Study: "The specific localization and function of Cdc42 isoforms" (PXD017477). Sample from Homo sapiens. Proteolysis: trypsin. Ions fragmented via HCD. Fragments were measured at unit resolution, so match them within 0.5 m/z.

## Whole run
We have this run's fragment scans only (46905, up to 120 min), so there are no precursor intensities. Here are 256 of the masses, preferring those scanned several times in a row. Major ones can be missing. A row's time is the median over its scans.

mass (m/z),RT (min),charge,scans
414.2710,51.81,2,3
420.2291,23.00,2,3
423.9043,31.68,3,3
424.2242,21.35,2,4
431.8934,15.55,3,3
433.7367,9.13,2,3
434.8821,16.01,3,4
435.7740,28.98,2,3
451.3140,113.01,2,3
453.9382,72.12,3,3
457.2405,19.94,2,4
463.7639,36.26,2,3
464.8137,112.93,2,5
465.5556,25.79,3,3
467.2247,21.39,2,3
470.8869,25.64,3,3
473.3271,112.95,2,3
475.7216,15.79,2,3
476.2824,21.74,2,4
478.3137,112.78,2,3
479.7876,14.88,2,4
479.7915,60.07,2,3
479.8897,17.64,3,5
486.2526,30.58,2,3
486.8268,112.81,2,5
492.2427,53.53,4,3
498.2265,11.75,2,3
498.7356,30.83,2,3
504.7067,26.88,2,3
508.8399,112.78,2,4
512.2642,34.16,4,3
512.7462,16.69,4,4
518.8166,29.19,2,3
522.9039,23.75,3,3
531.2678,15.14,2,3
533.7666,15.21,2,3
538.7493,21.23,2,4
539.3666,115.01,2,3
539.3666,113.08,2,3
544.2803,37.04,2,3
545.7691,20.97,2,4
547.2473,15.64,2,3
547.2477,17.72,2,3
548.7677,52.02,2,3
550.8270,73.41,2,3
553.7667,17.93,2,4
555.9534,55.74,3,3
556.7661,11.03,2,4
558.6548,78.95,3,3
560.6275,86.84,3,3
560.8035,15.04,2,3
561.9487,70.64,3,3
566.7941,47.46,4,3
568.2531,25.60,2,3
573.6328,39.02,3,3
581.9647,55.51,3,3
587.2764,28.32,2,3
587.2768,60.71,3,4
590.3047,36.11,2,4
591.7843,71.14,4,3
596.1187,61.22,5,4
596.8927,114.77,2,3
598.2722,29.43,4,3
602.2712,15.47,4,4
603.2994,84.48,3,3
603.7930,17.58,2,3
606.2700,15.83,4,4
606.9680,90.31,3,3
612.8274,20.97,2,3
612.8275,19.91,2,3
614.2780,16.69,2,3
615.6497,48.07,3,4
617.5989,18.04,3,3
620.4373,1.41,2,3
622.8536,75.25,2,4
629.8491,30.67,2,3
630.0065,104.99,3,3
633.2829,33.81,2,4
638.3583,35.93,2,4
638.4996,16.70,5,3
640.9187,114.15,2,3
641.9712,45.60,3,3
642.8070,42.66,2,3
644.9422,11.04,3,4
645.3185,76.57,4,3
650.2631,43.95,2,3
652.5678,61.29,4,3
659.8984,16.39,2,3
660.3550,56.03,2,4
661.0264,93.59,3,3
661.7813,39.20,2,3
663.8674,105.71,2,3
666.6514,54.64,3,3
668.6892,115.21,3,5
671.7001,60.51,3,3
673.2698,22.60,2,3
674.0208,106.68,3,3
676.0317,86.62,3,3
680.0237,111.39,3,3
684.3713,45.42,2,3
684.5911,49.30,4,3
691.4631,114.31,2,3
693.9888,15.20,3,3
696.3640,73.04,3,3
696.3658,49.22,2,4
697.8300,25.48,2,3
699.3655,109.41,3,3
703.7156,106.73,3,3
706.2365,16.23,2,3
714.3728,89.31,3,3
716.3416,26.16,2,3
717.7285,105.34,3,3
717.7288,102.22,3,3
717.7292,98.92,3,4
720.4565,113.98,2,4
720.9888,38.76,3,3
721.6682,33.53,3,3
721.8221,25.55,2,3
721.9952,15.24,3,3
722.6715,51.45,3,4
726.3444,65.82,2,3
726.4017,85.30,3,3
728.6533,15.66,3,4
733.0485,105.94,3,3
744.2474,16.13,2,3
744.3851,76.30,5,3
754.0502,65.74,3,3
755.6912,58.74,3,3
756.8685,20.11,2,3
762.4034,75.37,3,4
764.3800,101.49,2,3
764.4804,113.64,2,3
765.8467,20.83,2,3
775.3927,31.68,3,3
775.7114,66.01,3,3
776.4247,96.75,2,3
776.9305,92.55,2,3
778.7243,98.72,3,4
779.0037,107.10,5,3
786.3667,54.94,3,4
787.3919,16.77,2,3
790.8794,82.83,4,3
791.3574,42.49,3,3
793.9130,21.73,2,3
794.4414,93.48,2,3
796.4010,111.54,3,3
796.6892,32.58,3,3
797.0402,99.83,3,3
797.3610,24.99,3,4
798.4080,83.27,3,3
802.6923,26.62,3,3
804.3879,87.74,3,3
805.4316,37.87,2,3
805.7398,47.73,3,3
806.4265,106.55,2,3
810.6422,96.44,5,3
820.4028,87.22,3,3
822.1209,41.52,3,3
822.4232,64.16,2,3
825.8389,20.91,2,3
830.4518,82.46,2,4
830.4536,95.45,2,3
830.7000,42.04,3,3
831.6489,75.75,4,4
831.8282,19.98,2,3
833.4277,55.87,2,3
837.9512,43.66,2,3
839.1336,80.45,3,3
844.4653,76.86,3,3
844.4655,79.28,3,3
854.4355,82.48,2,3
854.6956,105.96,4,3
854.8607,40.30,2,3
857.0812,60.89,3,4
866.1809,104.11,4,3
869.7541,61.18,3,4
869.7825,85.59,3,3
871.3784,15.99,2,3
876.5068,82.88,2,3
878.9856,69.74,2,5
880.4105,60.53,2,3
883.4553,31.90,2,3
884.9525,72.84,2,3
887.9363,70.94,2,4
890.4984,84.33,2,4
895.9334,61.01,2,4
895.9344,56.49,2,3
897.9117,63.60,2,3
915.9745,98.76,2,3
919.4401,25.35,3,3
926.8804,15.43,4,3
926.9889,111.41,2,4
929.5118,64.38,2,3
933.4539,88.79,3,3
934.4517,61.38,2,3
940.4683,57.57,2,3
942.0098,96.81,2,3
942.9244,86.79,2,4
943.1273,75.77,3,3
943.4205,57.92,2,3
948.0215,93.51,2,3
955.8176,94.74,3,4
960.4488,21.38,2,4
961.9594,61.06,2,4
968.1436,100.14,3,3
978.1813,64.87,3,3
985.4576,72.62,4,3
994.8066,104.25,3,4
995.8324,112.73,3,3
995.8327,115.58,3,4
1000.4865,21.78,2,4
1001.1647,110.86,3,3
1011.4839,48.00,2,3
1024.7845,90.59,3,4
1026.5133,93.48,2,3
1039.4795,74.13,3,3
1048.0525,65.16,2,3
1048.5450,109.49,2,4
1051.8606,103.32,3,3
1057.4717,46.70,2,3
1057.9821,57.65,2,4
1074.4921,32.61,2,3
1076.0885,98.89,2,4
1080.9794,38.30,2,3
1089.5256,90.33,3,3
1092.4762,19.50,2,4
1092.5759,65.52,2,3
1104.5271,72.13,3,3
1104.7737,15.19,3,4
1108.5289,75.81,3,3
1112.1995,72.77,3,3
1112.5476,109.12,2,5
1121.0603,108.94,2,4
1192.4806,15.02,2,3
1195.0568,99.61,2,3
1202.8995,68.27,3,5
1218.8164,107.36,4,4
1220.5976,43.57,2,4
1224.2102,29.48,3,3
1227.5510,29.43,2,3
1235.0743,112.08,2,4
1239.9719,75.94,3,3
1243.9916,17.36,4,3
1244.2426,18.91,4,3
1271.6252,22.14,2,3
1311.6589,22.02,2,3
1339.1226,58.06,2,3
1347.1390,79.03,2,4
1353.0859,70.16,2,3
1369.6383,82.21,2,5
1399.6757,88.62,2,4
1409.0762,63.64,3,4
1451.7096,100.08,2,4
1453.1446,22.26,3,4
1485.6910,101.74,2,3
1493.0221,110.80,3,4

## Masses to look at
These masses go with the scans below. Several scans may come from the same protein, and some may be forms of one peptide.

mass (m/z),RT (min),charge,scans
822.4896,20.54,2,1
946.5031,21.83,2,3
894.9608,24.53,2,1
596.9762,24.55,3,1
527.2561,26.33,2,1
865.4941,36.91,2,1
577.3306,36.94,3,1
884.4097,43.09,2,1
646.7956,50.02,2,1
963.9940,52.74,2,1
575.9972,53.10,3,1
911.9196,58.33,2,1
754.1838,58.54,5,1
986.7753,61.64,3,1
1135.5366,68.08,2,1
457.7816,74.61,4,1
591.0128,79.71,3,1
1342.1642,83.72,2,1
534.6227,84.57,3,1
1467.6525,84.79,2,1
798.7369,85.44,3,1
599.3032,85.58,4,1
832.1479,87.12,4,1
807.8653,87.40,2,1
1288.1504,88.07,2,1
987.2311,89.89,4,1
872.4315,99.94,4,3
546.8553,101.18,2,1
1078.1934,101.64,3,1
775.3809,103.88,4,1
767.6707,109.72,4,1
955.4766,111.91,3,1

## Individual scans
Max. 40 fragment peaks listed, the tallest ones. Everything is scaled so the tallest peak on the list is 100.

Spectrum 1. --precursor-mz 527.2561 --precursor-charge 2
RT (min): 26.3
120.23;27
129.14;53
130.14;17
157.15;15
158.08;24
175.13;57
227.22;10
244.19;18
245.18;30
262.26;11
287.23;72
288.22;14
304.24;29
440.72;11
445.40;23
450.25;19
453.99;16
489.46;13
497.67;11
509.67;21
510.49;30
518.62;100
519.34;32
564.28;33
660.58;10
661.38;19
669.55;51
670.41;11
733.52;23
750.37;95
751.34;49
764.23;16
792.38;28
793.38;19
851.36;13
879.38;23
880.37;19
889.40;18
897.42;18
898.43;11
Fragment matches:
m/z 157.15: y1-H2O
m/z 158.08: y1-NH3
m/z 175.13: y1
m/z 244.19: y2-H2O
m/z 245.18: y2-NH3
m/z 262.26: y2
m/z 287.23: b2-NH3
m/z 304.24: b2
m/z 450.25: y4
m/z 453.99: y7 2+
m/z 518.62: p-H2O 2+
m/z 564.28: y5
m/z 661.38: b5
m/z 750.37: y6
m/z 751.34: y6 isotope
m/z 792.38: b6
m/z 879.38: b7
m/z 889.40: y7-NH3
Matches:
1. FRWNGMSR	0.99

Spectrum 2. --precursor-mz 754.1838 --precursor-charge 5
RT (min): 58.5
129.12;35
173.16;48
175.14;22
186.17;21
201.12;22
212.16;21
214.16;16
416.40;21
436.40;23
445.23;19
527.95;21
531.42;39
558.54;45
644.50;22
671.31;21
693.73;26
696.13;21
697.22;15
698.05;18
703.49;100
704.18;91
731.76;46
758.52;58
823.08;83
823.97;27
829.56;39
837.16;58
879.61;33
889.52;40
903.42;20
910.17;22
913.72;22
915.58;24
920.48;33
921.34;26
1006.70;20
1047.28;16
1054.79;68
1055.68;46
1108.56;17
Fragment matches:
m/z 175.14: y1 or b2
m/z 416.40: y3
m/z 445.23: y7 2+
m/z 531.42: y4
m/z 644.50: y5
m/z 696.13: y12 2+
m/z 703.49: y19 3+
m/z 731.76: b21 3+ or y13 2+
m/z 758.52: y6
m/z 889.52: y7
m/z 1054.79: y19 2+
Matches:
1. ACALSIEESCRPGDKVPPIKPNAGEESVMNLDKLR	0.90

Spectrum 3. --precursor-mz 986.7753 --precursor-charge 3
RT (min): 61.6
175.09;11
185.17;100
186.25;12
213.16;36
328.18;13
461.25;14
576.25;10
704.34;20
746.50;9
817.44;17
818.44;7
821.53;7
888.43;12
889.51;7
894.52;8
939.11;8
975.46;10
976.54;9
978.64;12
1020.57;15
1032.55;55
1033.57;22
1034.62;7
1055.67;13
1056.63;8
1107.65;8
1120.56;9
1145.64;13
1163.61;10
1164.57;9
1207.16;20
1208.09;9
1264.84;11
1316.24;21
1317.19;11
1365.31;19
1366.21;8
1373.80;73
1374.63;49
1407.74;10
Fragment matches:
m/z 175.09: y1
m/z 185.17: a2
m/z 213.16: b2
m/z 328.18: b3
m/z 461.25: y4
m/z 576.25: y5
m/z 704.34: y6
m/z 817.44: y7
m/z 818.44: y7 isotope
m/z 888.43: y8
m/z 889.51: y8 isotope
m/z 975.46: y9
m/z 1032.55: y10
m/z 1033.57: y10 isotope
m/z 1055.67: y20 2+
m/z 1145.64: y11
m/z 1163.61: y22 2+
m/z 1207.16: y23 2+
m/z 1264.84: y24 2+
m/z 1316.24: y25 2+
m/z 1373.80: y26 2+
Matches:
1. VIDCDSSEAYANHSSSFIGSALQDQASR	0.90

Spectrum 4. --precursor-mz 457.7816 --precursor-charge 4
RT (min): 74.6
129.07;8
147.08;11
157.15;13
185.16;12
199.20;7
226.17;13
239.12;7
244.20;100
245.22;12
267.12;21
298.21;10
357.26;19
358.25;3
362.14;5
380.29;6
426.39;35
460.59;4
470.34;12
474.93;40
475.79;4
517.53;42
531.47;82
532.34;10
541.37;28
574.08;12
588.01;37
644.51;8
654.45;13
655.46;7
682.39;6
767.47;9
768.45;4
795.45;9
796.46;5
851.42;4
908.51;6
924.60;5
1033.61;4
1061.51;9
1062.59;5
Fragment matches:
m/z 129.07: y1-H2O
m/z 147.08: y1
m/z 226.17: y2-H2O
m/z 239.12: a2
m/z 244.20: y2
m/z 267.12: b2
m/z 357.26: y3
m/z 358.25: y3 isotope
m/z 362.14: b3-H2O
m/z 380.29: b3
m/z 426.39: b7 2+
m/z 470.34: y4
m/z 474.93: b8 2+
m/z 531.47: b9 2+
m/z 541.37: y5
m/z 588.01: b10 2+
m/z 644.51: b11 2+
m/z 654.45: y6
m/z 655.46: y6 isotope
m/z 767.47: y7
m/z 768.45: y7 isotope
m/z 851.42: b7
m/z 1061.51: b9
m/z 1062.59: b9 isotope
Matches:
1. HEILSRDPLLLAIIPK	0.99

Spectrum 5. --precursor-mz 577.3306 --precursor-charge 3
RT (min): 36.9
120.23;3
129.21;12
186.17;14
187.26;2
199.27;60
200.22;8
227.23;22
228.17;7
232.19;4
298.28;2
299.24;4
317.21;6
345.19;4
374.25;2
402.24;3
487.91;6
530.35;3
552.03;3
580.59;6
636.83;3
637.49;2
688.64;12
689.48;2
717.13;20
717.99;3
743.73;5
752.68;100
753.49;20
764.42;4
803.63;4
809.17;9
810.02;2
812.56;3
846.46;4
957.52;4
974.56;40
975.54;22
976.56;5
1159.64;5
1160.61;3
Fragment matches:
m/z 120.23: immonium F
m/z 129.21: y1-H2O
m/z 199.27: a2
m/z 227.23: b2
m/z 298.28: b3
m/z 487.91: y8 2+
m/z 552.03: y9 2+
m/z 580.59: y10 2+
m/z 636.83: y11 2+
m/z 688.64: y12 2+
m/z 717.13: y13 2+
m/z 752.68: y14 2+
m/z 764.42: y6
m/z 809.17: y15 2+
m/z 957.52: y8-NH3
m/z 974.56: y8
m/z 975.54: y8 isotope
m/z 1159.64: y10
m/z 1160.61: y10 isotope
Matches:
1. LIAGCIGKPLGEQFRK	0.90

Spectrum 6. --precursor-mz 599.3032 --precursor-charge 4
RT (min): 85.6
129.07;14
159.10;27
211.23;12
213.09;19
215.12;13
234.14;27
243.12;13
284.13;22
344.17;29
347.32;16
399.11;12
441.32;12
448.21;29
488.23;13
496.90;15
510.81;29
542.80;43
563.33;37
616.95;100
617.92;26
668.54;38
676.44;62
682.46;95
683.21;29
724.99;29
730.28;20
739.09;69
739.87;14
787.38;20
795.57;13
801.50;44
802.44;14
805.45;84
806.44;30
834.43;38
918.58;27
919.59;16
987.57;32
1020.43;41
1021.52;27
Fragment matches:
m/z 129.07: a1 or y1-H2O
m/z 159.10: immonium W
m/z 234.14: y2
m/z 347.32: y3
m/z 448.21: y4
m/z 510.81: b7 2+
m/z 563.33: y5
m/z 616.95: b9 2+
m/z 676.44: y6
m/z 682.46: b10 2+
m/z 739.09: b11 2+
m/z 795.57: b12 2+
m/z 805.45: y7
m/z 806.44: y7 isotope
m/z 834.43: b6
m/z 918.58: y8
m/z 919.59: y8 isotope
m/z 1020.43: b7
m/z 1021.52: b7 isotope
Matches:
1. REWPQHWPDMLIELDTLSK	0.99

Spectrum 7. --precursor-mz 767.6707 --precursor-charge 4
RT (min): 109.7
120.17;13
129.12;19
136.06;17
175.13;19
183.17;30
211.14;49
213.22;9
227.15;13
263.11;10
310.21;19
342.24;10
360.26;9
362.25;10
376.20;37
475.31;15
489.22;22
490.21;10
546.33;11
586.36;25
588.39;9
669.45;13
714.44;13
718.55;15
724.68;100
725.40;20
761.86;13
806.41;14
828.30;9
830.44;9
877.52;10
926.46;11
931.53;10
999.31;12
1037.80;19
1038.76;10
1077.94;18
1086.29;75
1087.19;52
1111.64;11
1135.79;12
Fragment matches:
m/z 120.17: immonium F
m/z 175.13: y1
m/z 263.11: b2
m/z 376.20: b3
m/z 489.22: b4
m/z 490.21: b4 isotope
m/z 588.39: b5
m/z 669.45: y6
m/z 724.68: y19 3+
m/z 828.30: b15 2+
m/z 999.31: b18 2+
m/z 1037.80: y18 2+
m/z 1086.29: y19 2+
m/z 1135.79: y20 2+
Matches:
1. FDILVPIVPPQGTMFVLEMRDPALGRR	0.90

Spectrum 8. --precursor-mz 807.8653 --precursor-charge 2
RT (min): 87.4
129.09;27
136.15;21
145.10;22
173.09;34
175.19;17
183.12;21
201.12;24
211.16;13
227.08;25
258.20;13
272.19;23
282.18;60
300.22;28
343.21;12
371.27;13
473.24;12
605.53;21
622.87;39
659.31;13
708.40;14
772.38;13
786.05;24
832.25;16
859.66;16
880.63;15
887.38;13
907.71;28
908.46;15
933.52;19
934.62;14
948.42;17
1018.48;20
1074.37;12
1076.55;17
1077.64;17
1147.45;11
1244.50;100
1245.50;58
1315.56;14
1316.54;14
Fragment matches:
m/z 129.09: y1-H2O
m/z 136.15: immonium Y
m/z 173.09: a2
m/z 183.12: b2-H2O
m/z 201.12: b2
m/z 272.19: a3
m/z 282.18: b3-H2O
m/z 300.22: b3
m/z 343.21: a4
m/z 371.27: b4
m/z 622.87: y10 2+
m/z 659.31: y5
m/z 772.38: y6
m/z 887.38: y7
m/z 1018.48: y8
m/z 1147.45: y9
m/z 1244.50: y10
m/z 1245.50: y10 isotope
m/z 1315.56: y11
m/z 1316.54: y11 isotope
Matches:
1. LSVAPEMDIMDYCK	0.90

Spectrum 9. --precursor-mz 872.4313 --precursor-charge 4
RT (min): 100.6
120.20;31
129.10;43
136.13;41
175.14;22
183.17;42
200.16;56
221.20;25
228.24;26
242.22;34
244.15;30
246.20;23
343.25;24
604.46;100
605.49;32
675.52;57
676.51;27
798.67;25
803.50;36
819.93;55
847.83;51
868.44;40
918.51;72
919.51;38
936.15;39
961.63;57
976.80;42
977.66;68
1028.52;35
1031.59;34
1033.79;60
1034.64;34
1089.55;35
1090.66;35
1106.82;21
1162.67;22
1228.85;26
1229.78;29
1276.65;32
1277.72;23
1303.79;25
Fragment matches:
m/z 120.20: immonium F
m/z 136.13: immonium Y
m/z 175.14: y1
m/z 200.16: b3 2+
m/z 228.24: y2-H2O
m/z 246.20: y2
m/z 604.46: y6
m/z 605.49: y6 isotope
m/z 675.52: y7
m/z 676.51: y7 isotope
m/z 803.50: y8
m/z 918.51: y9
m/z 919.51: y9 isotope
m/z 976.80: b16 2+
m/z 1031.59: y10
m/z 1033.79: b17 2+
m/z 1106.82: b18 2+
m/z 1228.85: b20 2+
Matches:
1. ERIVEEANKAFEYNMQIFNELDQAGSTLAR	0.90

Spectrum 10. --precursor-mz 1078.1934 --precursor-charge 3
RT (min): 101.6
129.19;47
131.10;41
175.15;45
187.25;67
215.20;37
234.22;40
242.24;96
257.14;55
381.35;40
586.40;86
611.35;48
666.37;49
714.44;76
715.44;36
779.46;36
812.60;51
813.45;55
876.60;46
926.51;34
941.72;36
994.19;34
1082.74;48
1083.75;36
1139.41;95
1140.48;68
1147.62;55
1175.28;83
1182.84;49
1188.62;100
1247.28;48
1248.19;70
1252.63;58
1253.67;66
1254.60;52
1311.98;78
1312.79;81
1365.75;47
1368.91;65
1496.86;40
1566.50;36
Fragment matches:
m/z 129.19: y1-H2O
m/z 234.22: y2
m/z 242.24: b2
m/z 381.35: y3
m/z 611.35: b5
m/z 666.37: y6
m/z 779.46: y7
m/z 941.72: b17 2+
m/z 1082.74: y20 2+
m/z 1139.41: y10
m/z 1140.48: y10 isotope
m/z 1182.84: y22 2+
m/z 1247.28: y23 2+
m/z 1252.63: y11
m/z 1311.98: y24 2+
m/z 1312.79: b24 2+
Matches:
1. LQQQLEEAEGRDPQGAMVICEQLGDLFSK	0.90

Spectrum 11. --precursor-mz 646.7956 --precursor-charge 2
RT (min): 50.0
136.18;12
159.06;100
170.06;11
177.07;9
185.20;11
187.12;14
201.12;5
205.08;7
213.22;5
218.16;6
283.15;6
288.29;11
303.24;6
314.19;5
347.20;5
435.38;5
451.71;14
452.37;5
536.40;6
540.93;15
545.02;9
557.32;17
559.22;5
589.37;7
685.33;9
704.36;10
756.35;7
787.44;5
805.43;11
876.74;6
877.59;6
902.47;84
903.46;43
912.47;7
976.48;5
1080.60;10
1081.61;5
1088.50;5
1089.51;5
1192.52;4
Fragment matches:
m/z 159.06: immonium W
m/z 177.07: a2
m/z 187.12: b2-H2O
m/z 201.12: y2-NH3
m/z 205.08: b2
m/z 218.16: y2
m/z 347.20: y3
m/z 451.71: y8 2+
m/z 545.02: y9 2+
m/z 704.36: y6
m/z 787.44: y7-H2O
m/z 805.43: y7
m/z 902.47: y8
m/z 903.46: y8 isotope
m/z 1088.50: y9
Matches:
1. TCWPTDLEEAK	0.90

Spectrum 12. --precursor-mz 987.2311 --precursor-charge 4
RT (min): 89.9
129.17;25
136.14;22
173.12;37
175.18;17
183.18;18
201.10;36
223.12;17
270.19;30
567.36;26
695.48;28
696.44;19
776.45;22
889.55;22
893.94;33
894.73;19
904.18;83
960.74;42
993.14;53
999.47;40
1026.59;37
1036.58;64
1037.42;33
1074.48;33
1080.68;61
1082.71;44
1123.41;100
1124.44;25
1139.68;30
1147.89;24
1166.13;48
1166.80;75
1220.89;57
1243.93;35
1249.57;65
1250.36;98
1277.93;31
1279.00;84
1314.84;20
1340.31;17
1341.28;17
Fragment matches:
m/z 129.17: y1-H2O
m/z 136.14: immonium Y
m/z 173.12: a2
m/z 183.18: b2-H2O
m/z 201.10: b2
m/z 270.19: b3-H2O
m/z 695.48: y12 2+
m/z 776.45: y7
m/z 889.55: y8
m/z 893.94: y23 3+
m/z 904.18: y16 2+
m/z 960.74: y17 2+
m/z 1026.59: y9
m/z 1036.58: y27 3+
m/z 1139.68: y10
m/z 1147.89: y20 2+
m/z 1166.13: y30 3+
m/z 1249.57: y32 3+ or b11-H2O
m/z 1279.00: b22 2+
m/z 1340.31: y23 2+
Matches:
1. LSSYEEMLQSVKEQMDQISESNHLIHLSNTNNVK	0.90

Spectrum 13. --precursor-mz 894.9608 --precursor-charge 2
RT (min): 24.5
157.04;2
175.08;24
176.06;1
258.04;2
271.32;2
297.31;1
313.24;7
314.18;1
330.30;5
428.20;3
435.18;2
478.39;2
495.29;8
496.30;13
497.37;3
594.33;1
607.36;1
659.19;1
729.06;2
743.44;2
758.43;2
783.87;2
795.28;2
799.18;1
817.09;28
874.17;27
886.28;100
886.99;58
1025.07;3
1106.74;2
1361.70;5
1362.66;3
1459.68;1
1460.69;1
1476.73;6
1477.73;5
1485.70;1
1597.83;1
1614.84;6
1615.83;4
Fragment matches:
m/z 175.08: y1
m/z 313.24: b2
m/z 428.20: b3
m/z 435.18: y3
m/z 496.30: y8 2+
m/z 817.09: y13 2+
m/z 886.28: p-H2O 2+
m/z 1361.70: y11
m/z 1362.66: y11 isotope
m/z 1476.73: y12
m/z 1477.73: y12 isotope
m/z 1597.83: b13-NH3
Matches:
1. RRDIQQTLTQNMER	0.99

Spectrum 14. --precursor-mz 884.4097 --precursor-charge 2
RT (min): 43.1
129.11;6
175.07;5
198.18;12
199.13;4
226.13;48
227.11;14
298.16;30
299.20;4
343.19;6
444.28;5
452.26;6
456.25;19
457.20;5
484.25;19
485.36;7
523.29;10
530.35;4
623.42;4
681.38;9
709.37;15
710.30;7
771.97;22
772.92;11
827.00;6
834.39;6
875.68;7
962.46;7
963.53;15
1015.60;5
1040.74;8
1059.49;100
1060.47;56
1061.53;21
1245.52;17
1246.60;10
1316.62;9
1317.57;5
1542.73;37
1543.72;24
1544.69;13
Fragment matches:
m/z 175.07: y1
m/z 198.18: a2
m/z 226.13: b2
m/z 343.19: y3
m/z 444.28: y4
m/z 452.26: b4
m/z 523.29: b5
m/z 530.35: y11 2+
m/z 623.42: y12 2+
m/z 681.38: a6
m/z 709.37: b6
m/z 710.30: b6 isotope
m/z 771.97: y15 2+
m/z 827.00: y16-H2O 2+
m/z 834.39: y8
m/z 962.46: y10
m/z 1059.49: y11
m/z 1060.47: y11 isotope
m/z 1245.52: y12
m/z 1246.60: y12 isotope
m/z 1316.62: y13
m/z 1317.57: y13 isotope
m/z 1542.73: y15
m/z 1543.72: y15 isotope
Matches:
1. PQPEAWPGASCAETPAR	0.90

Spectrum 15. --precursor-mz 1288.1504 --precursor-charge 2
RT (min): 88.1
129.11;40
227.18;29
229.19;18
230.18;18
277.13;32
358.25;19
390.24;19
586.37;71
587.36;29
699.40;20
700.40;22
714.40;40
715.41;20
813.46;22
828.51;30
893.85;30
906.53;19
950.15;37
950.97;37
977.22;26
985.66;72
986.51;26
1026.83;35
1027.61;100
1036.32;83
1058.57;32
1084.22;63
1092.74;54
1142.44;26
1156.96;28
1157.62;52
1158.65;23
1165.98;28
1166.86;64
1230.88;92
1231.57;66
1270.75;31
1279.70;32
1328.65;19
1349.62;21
Fragment matches:
m/z 227.18: y2-H2O
m/z 230.18: b2
m/z 358.25: b3
m/z 586.37: b5
m/z 587.36: b5 isotope
m/z 699.40: b6
m/z 828.51: b7
m/z 950.15: b18 2+
m/z 985.66: b19 2+
m/z 1036.32: b20 2+
m/z 1058.57: b9
m/z 1092.74: b21 2+
m/z 1157.62: b10
m/z 1158.65: b10 isotope
m/z 1230.88: b23 2+
m/z 1270.75: b11
Matches:
1. KTKPMLETEVLDNDGGGLATIFEP	0.99

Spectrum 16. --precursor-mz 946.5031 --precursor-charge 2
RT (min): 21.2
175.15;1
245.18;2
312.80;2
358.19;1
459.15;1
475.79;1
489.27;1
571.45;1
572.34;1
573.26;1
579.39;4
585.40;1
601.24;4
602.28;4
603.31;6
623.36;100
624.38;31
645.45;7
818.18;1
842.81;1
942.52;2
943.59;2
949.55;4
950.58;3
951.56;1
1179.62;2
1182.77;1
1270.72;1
Fragment matches:
m/z 175.15: y1
m/z 603.31: y5
m/z 623.36: b6
m/z 624.38: b6 isotope
m/z 645.45: b12 2+
m/z 942.52: b9
Matches:
1. QGKLPVTAFEAFDLEAR	0.40

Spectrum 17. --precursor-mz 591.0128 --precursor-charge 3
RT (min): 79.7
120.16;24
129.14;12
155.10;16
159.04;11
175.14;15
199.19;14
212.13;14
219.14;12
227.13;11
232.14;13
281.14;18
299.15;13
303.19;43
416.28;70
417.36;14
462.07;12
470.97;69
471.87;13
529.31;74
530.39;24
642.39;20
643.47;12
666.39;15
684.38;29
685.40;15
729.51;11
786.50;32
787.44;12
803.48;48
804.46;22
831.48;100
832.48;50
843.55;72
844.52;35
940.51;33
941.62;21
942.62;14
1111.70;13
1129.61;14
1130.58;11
Fragment matches:
m/z 120.16: immonium F
m/z 175.14: y1
m/z 232.14: y2
m/z 299.15: b5 2+
m/z 303.19: y3
m/z 416.28: y4
m/z 417.36: y4 isotope
m/z 470.97: y10 2+
m/z 529.31: y5
m/z 530.39: y5 isotope
m/z 642.39: y6
m/z 666.39: b6-H2O
m/z 684.38: b6
m/z 685.40: b6 isotope
m/z 729.51: y7
m/z 786.50: y8
m/z 787.44: y8 isotope
m/z 803.48: a7
m/z 831.48: b7
m/z 832.48: b7 isotope
m/z 843.55: y9
m/z 844.52: y9 isotope
m/z 940.51: y10
m/z 941.62: y10 isotope
m/z 1129.61: b11
m/z 1130.58: b11 isotope
Matches:
1. IDRVLSFPGGSLLLAGR	0.99

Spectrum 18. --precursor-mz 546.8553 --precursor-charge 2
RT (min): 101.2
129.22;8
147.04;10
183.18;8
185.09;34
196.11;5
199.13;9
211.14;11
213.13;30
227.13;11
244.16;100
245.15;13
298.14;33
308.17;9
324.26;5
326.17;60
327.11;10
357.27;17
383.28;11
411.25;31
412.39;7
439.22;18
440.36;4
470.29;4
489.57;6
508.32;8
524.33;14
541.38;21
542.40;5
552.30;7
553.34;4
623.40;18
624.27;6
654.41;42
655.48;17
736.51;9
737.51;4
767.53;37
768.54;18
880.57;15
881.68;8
Compared with scan 4, this peptide measures about 735.40 Da lighter. The peaks in common include that scan's y1, y2, y3, y4, y5, y6 and y7. Moved by the same mass: scan 4's b9 to 326.17 (b3 here).
Fragment matches:
m/z 147.04: y1
m/z 185.09: a2
m/z 196.11: b2-NH3
m/z 213.13: b2
m/z 227.13: y2-NH3
m/z 244.16: y2
m/z 298.14: a3
m/z 308.17: b3-H2O
m/z 326.17: b3
m/z 357.27: y3
m/z 411.25: a4
m/z 439.22: b4
m/z 440.36: b4 isotope
m/z 470.29: y4
m/z 489.57: y9 2+
m/z 524.33: y5-NH3 or a5
m/z 541.38: y5
m/z 542.40: y5 isotope
m/z 552.30: b5
m/z 623.40: b6
m/z 624.27: b6 isotope
m/z 654.41: y6
m/z 655.48: y6 isotope
m/z 736.51: b7
m/z 737.51: b7 isotope
m/z 767.53: y7
m/z 768.54: y7 isotope
m/z 880.57: y8
m/z 881.68: y8 isotope
Matches:
1. DPLLLAIIPK	0.99

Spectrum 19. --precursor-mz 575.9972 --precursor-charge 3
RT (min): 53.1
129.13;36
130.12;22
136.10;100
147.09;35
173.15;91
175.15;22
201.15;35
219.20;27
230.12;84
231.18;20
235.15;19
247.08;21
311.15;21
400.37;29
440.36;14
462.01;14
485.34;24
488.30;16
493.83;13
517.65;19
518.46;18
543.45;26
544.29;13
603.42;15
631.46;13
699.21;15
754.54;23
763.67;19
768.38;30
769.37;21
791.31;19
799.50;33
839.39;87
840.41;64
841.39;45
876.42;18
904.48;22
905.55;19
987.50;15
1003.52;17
Fragment matches:
m/z 129.13: y1-H2O
m/z 147.09: y1
m/z 173.15: a2
m/z 201.15: b2
m/z 400.37: y7 2+
m/z 543.45: a5
m/z 603.42: y5
m/z 699.21: y13 2+
m/z 754.54: y14-H2O 2+
m/z 763.67: y14 2+
m/z 799.50: y7
Matches:
1. SLELKGQGNPVELITK	0.90

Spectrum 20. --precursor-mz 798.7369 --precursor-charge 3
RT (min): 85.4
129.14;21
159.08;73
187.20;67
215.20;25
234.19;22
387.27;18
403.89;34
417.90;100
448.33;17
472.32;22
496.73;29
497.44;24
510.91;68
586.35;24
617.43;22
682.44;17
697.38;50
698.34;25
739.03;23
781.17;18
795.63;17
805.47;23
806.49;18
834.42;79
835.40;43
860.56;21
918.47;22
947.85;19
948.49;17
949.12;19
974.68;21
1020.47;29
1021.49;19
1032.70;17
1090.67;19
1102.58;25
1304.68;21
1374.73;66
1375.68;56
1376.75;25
Same neutral mass as scan 6, at another charge and at about the same time. Recurring here: that scan's b7 2+, b10 2+, b11 2+, b12 2+, y2, y4, y7 and y8.
Fragment matches:
m/z 129.14: a1 or y1-H2O
m/z 159.08: immonium W
m/z 234.19: y2
m/z 417.90: b6 2+
m/z 448.33: y4
m/z 472.32: b3
m/z 510.91: b7 2+
m/z 682.44: b10 2+
m/z 697.38: b5
m/z 698.34: b5 isotope
m/z 739.03: b11 2+
m/z 781.17: y13 2+
m/z 795.63: b12 2+
m/z 805.47: y7
m/z 834.42: b6
m/z 835.40: b6 isotope
m/z 918.47: y8
m/z 1020.47: b7
m/z 1021.49: b7 isotope
m/z 1374.73: y12
m/z 1375.68: y12 isotope
Matches:
1. REWPQHWPDMLIELDTLSK	0.99

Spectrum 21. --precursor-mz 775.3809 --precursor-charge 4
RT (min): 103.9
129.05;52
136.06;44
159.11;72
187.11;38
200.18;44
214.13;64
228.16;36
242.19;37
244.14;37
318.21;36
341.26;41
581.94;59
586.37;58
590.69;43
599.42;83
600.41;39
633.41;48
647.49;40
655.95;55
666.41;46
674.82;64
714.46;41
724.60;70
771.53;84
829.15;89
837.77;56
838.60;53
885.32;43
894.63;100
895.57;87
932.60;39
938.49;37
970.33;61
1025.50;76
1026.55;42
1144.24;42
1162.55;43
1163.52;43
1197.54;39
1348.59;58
Fragment matches:
m/z 159.11: immonium W
m/z 187.11: a2
m/z 581.94: y9 2+
m/z 599.42: b10 2+
m/z 655.95: b11 2+
m/z 724.60: y11 2+
m/z 837.77: y13 2+
m/z 894.63: y14 2+
m/z 938.49: y7
m/z 1025.50: y8
m/z 1026.55: y8 isotope
m/z 1162.55: y9
m/z 1197.54: b10
m/z 1348.59: y10
Matches:
1. VDKHLCEEENLLQVVWHSMQDEFIR at M+1	0.90

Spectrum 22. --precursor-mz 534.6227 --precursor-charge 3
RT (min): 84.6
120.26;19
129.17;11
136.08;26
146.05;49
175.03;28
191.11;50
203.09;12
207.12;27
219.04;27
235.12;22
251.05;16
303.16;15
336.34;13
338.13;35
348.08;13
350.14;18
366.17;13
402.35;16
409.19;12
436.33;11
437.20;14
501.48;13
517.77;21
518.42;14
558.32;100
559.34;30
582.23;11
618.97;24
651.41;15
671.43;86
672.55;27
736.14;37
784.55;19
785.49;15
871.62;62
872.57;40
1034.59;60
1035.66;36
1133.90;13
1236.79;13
Fragment matches:
m/z 136.08: immonium Y
m/z 175.03: y1
m/z 191.11: a2
m/z 219.04: b2
m/z 235.12: b4 2+
m/z 303.16: y2
m/z 336.34: y6 2+
m/z 338.13: a3
m/z 348.08: b3-H2O
m/z 366.17: b3
m/z 402.35: y3
m/z 436.33: y8 2+
m/z 501.48: y4
m/z 517.77: y9 2+
m/z 558.32: y5
m/z 559.34: y5 isotope
m/z 618.97: y11 2+
m/z 671.43: y6
m/z 672.55: y6 isotope
m/z 736.14: y13 2+
m/z 784.55: y7
m/z 871.62: y8
m/z 872.57: y8 isotope
m/z 1034.59: y9
m/z 1035.66: y9 isotope
m/z 1236.79: y11
Matches:
1. MSFCVYSILGVVKR	0.90

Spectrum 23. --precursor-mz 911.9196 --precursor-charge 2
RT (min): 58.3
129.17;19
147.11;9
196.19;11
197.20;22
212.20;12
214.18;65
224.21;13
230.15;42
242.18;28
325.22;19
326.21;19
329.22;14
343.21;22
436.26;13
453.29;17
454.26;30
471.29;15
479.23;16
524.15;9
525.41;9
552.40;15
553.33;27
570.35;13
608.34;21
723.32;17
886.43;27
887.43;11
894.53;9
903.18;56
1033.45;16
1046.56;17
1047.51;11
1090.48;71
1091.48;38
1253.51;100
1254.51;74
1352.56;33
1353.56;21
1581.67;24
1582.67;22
Fragment matches:
m/z 129.17: y1-H2O
m/z 147.11: y1
m/z 214.18: a2
m/z 224.21: b2-H2O
m/z 230.15: y2-H2O
m/z 242.18: b2
m/z 325.22: b3-H2O
m/z 343.21: b3
m/z 453.29: b4-H2O
m/z 454.26: b4-NH3
m/z 471.29: b4
m/z 479.23: y4
m/z 552.40: b5-H2O
m/z 553.33: b5-NH3
m/z 570.35: b5
m/z 608.34: y5
m/z 723.32: y6
m/z 886.43: y7
m/z 887.43: y7 isotope
m/z 903.18: p-H2O 2+
m/z 1033.45: y8
m/z 1090.48: y9
m/z 1091.48: y9 isotope
m/z 1253.51: y10
m/z 1254.51: y10 isotope
m/z 1352.56: y11
m/z 1353.56: y11 isotope
m/z 1581.67: y13
m/z 1582.67: y13 isotope
Matches:
1. QITQVYGFYDECQTK	0.90

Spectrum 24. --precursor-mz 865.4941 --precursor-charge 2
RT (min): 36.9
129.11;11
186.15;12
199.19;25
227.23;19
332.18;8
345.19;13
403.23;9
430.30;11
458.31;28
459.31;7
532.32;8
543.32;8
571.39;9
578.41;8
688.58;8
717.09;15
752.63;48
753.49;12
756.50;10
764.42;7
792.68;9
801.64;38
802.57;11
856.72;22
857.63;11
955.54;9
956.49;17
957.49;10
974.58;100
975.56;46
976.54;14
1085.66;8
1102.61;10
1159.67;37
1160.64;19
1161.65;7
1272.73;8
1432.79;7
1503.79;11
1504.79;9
Same neutral mass as scan 5, in a different charge state and at about the same time. Shared peaks include that scan's b2, y6, y8, y10, y12 2+, y13 2+ and y14 2+.
Fragment matches:
m/z 129.11: y1-H2O
m/z 199.19: a2
m/z 227.23: b2
m/z 430.30: a5
m/z 458.31: b5
m/z 459.31: b5 isotope
m/z 571.39: b6
m/z 578.41: y4
m/z 688.58: y12 2+
m/z 717.09: y13 2+
m/z 752.63: y14 2+
m/z 756.50: b8
m/z 764.42: y6
m/z 792.68: b15 2+
m/z 856.72: p-H2O 2+
m/z 956.49: y8-H2O
m/z 957.49: y8-H2O isotope
m/z 974.58: y8
m/z 975.56: y8 isotope
m/z 1085.66: y9-NH3
m/z 1102.61: y9
m/z 1159.67: y10
m/z 1160.64: y10 isotope
m/z 1272.73: y11
m/z 1432.79: y13
m/z 1503.79: y14
m/z 1504.79: y14 isotope
Matches:
1. LIAGCIGKPLGEQFRK	0.90

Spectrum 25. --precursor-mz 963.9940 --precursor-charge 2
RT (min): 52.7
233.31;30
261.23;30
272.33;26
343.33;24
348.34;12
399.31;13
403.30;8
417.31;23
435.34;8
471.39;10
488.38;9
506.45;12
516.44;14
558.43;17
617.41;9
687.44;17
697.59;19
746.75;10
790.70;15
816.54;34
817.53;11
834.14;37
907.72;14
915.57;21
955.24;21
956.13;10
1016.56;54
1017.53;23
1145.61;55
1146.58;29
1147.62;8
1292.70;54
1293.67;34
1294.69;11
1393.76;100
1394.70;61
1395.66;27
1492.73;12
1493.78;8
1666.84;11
Fragment matches:
m/z 233.31: a2
m/z 261.23: b2
m/z 272.33: y2
m/z 343.33: y3
m/z 348.34: b3
m/z 417.31: b4-H2O
m/z 435.34: b4
m/z 471.39: y4
m/z 506.45: a5
m/z 516.44: b5-H2O
m/z 558.43: y5
m/z 617.41: b6-H2O
m/z 687.44: y6
m/z 697.59: y12 2+
m/z 790.70: y14 2+
m/z 816.54: y7
m/z 817.53: y7 isotope
m/z 834.14: y15 2+
m/z 907.72: y16 2+
m/z 915.57: y8
m/z 955.24: p-H2O 2+
m/z 1016.56: y9
m/z 1017.53: y9 isotope
m/z 1145.61: y10
m/z 1146.58: y10 isotope
m/z 1292.70: y11
m/z 1293.67: y11 isotope
m/z 1393.76: y12
m/z 1394.70: y12 isotope
m/z 1492.73: y13
m/z 1493.78: y13 isotope
m/z 1666.84: y15
Matches:
1. LFSSVTFETVEESKAPR	0.99

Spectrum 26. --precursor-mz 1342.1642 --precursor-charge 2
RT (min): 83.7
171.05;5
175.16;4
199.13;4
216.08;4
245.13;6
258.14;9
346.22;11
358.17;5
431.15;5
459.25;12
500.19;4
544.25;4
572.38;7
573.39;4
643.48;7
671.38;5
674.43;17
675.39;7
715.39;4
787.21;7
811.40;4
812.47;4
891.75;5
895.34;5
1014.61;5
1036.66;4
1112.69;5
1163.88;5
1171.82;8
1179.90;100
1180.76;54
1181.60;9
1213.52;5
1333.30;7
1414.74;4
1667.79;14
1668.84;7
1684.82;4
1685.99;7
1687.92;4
Fragment matches:
m/z 175.16: y1
m/z 258.14: b2
m/z 811.40: y7
m/z 895.34: b7
m/z 1036.66: y9
m/z 1163.88: y20 2+
m/z 1414.74: b12
Matches:
1. AWVWNTHADFADECPKPELLAIR at M+1	0.85

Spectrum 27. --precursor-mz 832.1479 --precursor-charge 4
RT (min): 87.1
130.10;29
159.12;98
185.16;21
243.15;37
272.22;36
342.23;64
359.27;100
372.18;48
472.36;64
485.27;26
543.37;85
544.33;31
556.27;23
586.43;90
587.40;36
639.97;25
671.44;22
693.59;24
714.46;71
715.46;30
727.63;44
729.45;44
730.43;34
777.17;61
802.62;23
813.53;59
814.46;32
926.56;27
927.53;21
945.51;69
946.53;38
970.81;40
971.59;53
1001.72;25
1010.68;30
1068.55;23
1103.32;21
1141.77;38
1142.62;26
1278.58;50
Fragment matches:
m/z 159.12: immonium W
m/z 243.15: b2
m/z 272.22: y2
m/z 342.23: y3-NH3
m/z 359.27: y3
m/z 372.18: b3
m/z 472.36: y4
m/z 485.27: b4
m/z 543.37: y5
m/z 544.33: y5 isotope
m/z 693.59: y12 2+
m/z 727.63: b13 2+
m/z 729.45: y6
m/z 777.17: b14 2+
m/z 945.51: y8
m/z 946.53: y8 isotope
m/z 970.81: b17 2+
m/z 1010.68: b18-H2O 2+
m/z 1141.77: b20 2+
Matches:
1. NQEIPHKGAFCDLVWSDPEDVDTWAISPR	0.90

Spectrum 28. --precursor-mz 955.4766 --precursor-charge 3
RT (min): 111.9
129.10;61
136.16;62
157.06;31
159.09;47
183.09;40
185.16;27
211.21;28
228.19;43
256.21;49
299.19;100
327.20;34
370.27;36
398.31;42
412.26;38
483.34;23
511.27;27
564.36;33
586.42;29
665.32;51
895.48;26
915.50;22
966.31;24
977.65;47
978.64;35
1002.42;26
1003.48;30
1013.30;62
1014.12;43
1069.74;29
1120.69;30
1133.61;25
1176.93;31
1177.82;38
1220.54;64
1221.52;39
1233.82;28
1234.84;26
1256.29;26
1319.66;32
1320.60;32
Fragment matches:
m/z 129.10: a2 or y1-H2O
m/z 136.16: immonium Y
m/z 157.06: b2
m/z 159.09: immonium W
m/z 228.19: a3
m/z 256.21: b3
m/z 327.20: b4
m/z 398.31: b5
m/z 483.34: a6
m/z 511.27: b6
m/z 564.36: y5
m/z 665.32: y6
m/z 915.50: y8
m/z 966.31: b19-H2O 2+
m/z 977.65: y17 2+
m/z 1002.42: y9
m/z 1013.30: y18 2+
m/z 1069.74: y19 2+
m/z 1133.61: y10
m/z 1176.93: y21 2+
m/z 1220.54: y11
m/z 1221.52: y11 isotope
m/z 1233.82: y22 2+
m/z 1319.66: y12
m/z 1320.60: y12 isotope
Matches:
1. VGVAALNTLAGYIDWVSMSHITAENCK at M+1	0.90

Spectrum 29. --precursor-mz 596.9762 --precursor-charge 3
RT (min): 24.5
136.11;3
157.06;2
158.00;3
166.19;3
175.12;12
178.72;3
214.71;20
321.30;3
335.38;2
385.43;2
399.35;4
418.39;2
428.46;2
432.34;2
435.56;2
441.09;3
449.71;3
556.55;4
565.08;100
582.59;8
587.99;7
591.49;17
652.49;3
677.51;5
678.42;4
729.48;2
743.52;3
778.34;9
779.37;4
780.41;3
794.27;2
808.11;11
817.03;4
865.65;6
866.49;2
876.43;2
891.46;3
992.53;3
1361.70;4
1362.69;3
Same neutral mass as scan 13, at another charge and at about the same time. Shared peaks include scan 13's y1, y11 and y13 2+.
Fragment matches:
m/z 175.12: y1
m/z 214.71: b3 2+
m/z 399.35: b6 2+
m/z 449.71: b7 2+
m/z 743.52: b12 2+
m/z 778.34: y6
m/z 808.11: b13 2+ or y13-H2O 2+
m/z 817.03: y13 2+
m/z 891.46: y7
m/z 992.53: y8
m/z 1361.70: y11
m/z 1362.69: y11 isotope
Matches:
1. RRDIQQTLTQNMER	0.99

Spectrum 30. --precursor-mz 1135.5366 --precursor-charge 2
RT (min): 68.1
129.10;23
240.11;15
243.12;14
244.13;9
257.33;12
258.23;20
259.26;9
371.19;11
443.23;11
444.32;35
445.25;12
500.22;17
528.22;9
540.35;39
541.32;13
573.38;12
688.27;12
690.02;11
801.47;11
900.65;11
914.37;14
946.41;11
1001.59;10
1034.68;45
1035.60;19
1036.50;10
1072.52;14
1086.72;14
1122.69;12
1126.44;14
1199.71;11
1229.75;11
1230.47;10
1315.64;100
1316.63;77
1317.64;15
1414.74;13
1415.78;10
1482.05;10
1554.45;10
Fragment matches:
m/z 129.10: y1-H2O
m/z 443.23: b4
m/z 540.35: y4
m/z 541.32: y4 isotope
m/z 914.37: y15 2+
m/z 1072.52: b9
m/z 1126.44: p-H2O 2+
m/z 1414.74: y12
m/z 1415.78: y12 isotope
Matches:
1. EAELREKLCSIQSENMMMK	0.90

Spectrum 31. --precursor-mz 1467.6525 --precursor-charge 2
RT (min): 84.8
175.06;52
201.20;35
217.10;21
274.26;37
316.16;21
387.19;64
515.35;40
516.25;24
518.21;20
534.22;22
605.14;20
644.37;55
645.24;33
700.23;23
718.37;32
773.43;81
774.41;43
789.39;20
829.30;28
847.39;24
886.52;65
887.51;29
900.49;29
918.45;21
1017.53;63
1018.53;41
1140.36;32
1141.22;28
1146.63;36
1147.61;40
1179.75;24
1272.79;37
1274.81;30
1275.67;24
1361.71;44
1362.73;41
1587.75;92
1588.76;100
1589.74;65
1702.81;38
Fragment matches:
m/z 175.06: y1
m/z 201.20: b2
m/z 274.26: y2
m/z 387.19: y3
m/z 515.35: y4
m/z 644.37: y5
m/z 700.23: b7-H2O
m/z 718.37: b7
m/z 773.43: y6
m/z 774.41: y6 isotope
m/z 829.30: b8-H2O
m/z 847.39: b8
m/z 886.52: y7
m/z 887.51: y7 isotope
m/z 900.49: b9-H2O
m/z 918.45: b9
m/z 1017.53: y8
m/z 1018.53: y8 isotope
m/z 1146.63: y9
m/z 1274.81: y10
m/z 1275.67: y10 isotope
m/z 1361.71: y11
m/z 1362.73: y11 isotope
m/z 1587.75: y13
m/z 1588.76: y13 isotope
Matches:
1. SLLCGEDEAADENPESQEMLEEQLVR	0.90

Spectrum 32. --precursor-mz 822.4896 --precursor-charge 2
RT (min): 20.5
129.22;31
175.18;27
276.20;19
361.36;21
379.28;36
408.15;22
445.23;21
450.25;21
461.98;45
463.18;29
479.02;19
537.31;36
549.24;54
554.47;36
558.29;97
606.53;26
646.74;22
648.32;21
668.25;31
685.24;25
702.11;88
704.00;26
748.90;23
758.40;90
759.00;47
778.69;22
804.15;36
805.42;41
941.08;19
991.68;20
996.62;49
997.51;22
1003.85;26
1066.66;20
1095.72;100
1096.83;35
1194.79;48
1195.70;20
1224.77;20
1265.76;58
Fragment matches:
m/z 129.22: y1-H2O
m/z 361.36: b3-H2O
m/z 379.28: b3
m/z 450.25: b4
m/z 554.47: y4
m/z 648.32: b6
m/z 702.11: y12 2+
m/z 758.40: y13 2+
m/z 991.68: b9
m/z 996.62: y8
m/z 997.51: y8 isotope
m/z 1095.72: y9
m/z 1096.83: y9 isotope
m/z 1194.79: y10
m/z 1195.70: y10 isotope
m/z 1265.76: y11
Matches:
1. KLHAVVETLVNHRK	0.99

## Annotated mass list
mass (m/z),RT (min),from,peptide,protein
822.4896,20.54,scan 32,KLHAVVETLVNHRK,SNX1
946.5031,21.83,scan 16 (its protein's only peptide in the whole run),QGKLPVTAFEAFDLEAR (only a guess),"KLHDC8B, if the peptide is right (rests on one peptide)"
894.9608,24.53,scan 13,RRDIQQTLTQNMER,XPO5
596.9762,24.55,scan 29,RRDIQQTLTQNMER,XPO5
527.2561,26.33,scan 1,FRWNGMSR,XPO5
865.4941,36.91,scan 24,LIAGCIGKPLGEQFRK,XPO5
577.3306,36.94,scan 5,LIAGCIGKPLGEQFRK,XPO5
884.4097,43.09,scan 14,PQPEAWPGASCAETPAR,OTULIN
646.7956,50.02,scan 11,TCWPTDLEEAK,XPO5
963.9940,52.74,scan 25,LFSSVTFETVEESKAPR,XPO5
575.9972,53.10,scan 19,SLELKGQGNPVELITK,FANCA
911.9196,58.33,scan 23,QITQVYGFYDECQTK,PPP6C
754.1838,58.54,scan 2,ACALSIEESCRPGDKVPPIKPNAGEESVMNLDKLR,SDHA
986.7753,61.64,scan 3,VIDCDSSEAYANHSSSFIGSALQDQASR,FANCA
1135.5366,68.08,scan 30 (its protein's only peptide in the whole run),EAELREKLCSIQSENMMMK,GCC2 (rests on one peptide)
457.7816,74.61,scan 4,HEILSRDPLLLAIIPK,XPO5
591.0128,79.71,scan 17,IDRVLSFPGGSLLLAGR,DYNC2H1
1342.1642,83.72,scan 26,AWVWNTHADFADECPKPELLAIR at M+1,RANBP1
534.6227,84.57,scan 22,MSFCVYSILGVVKR,XPO5
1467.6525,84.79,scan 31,SLLCGEDEAADENPESQEMLEEQLVR,XPO5
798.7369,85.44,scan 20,REWPQHWPDMLIELDTLSK,XPO5
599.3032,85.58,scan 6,REWPQHWPDMLIELDTLSK,XPO5
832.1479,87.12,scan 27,NQEIPHKGAFCDLVWSDPEDVDTWAISPR,PPP6C
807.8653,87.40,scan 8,LSVAPEMDIMDYCK,OTULIN
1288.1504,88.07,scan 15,KTKPMLETEVLDNDGGGLATIFEP,XPO5
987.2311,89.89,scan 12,LSSYEEMLQSVKEQMDQISESNHLIHLSNTNNVK,EXOC1
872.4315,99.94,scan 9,ERIVEEANKAFEYNMQIFNELDQAGSTLAR,HMOX2
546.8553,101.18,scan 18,DPLLLAIIPK,XPO5
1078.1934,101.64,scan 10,LQQQLEEAEGRDPQGAMVICEQLGDLFSK,TONSL
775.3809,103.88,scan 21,VDKHLCEEENLLQVVWHSMQDEFIR at M+1,EXOC1
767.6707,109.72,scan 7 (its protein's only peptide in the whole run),FDILVPIVPPQGTMFVLEMRDPALGRR,ITPRIPL1 (rests on one peptide)
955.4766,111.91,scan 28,VGVAALNTLAGYIDWVSMSHITAENCK at M+1,XPO5

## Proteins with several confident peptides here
- Scans 1, 4, 5, 6, 11, 13, 15, 18, 20, 22, 24, 25, 28, 29 and 31: 12 peptides of Exportin-5 (XPO5, Q9HAV4). These scans cover residues 77-84, 126-144, 175-188, 223-249, 381-396, 577-593, 721-745, 938-963, 1153-1168 and 1181-1204 of its 1204 residues.
- Scans 3 and 19: 2 peptides of Fanconi anemia group A protein (FANCA, O15360). These scans cover residues 77-104 and 1383-1398 of its 1455 residues.
- Scans 8 and 14: 2 peptides of Ubiquitin thioesterase otulin (OTULIN, Q96BN8). These scans cover residues 7-23 and 80-93 of its 352 residues.
- Scans 12 and 21: 2 peptides of Exocyst complex component 1 (EXOC1, Q9NV70). These scans cover residues 235-268 and 832-856 of its 894 residues.
- Scans 23 and 27: 2 peptides of Serine/threonine-protein phosphatase 6 catalytic subunit (PPP6C, O00743). These scans cover residues 118-132 and 182-210 of its 305 residues.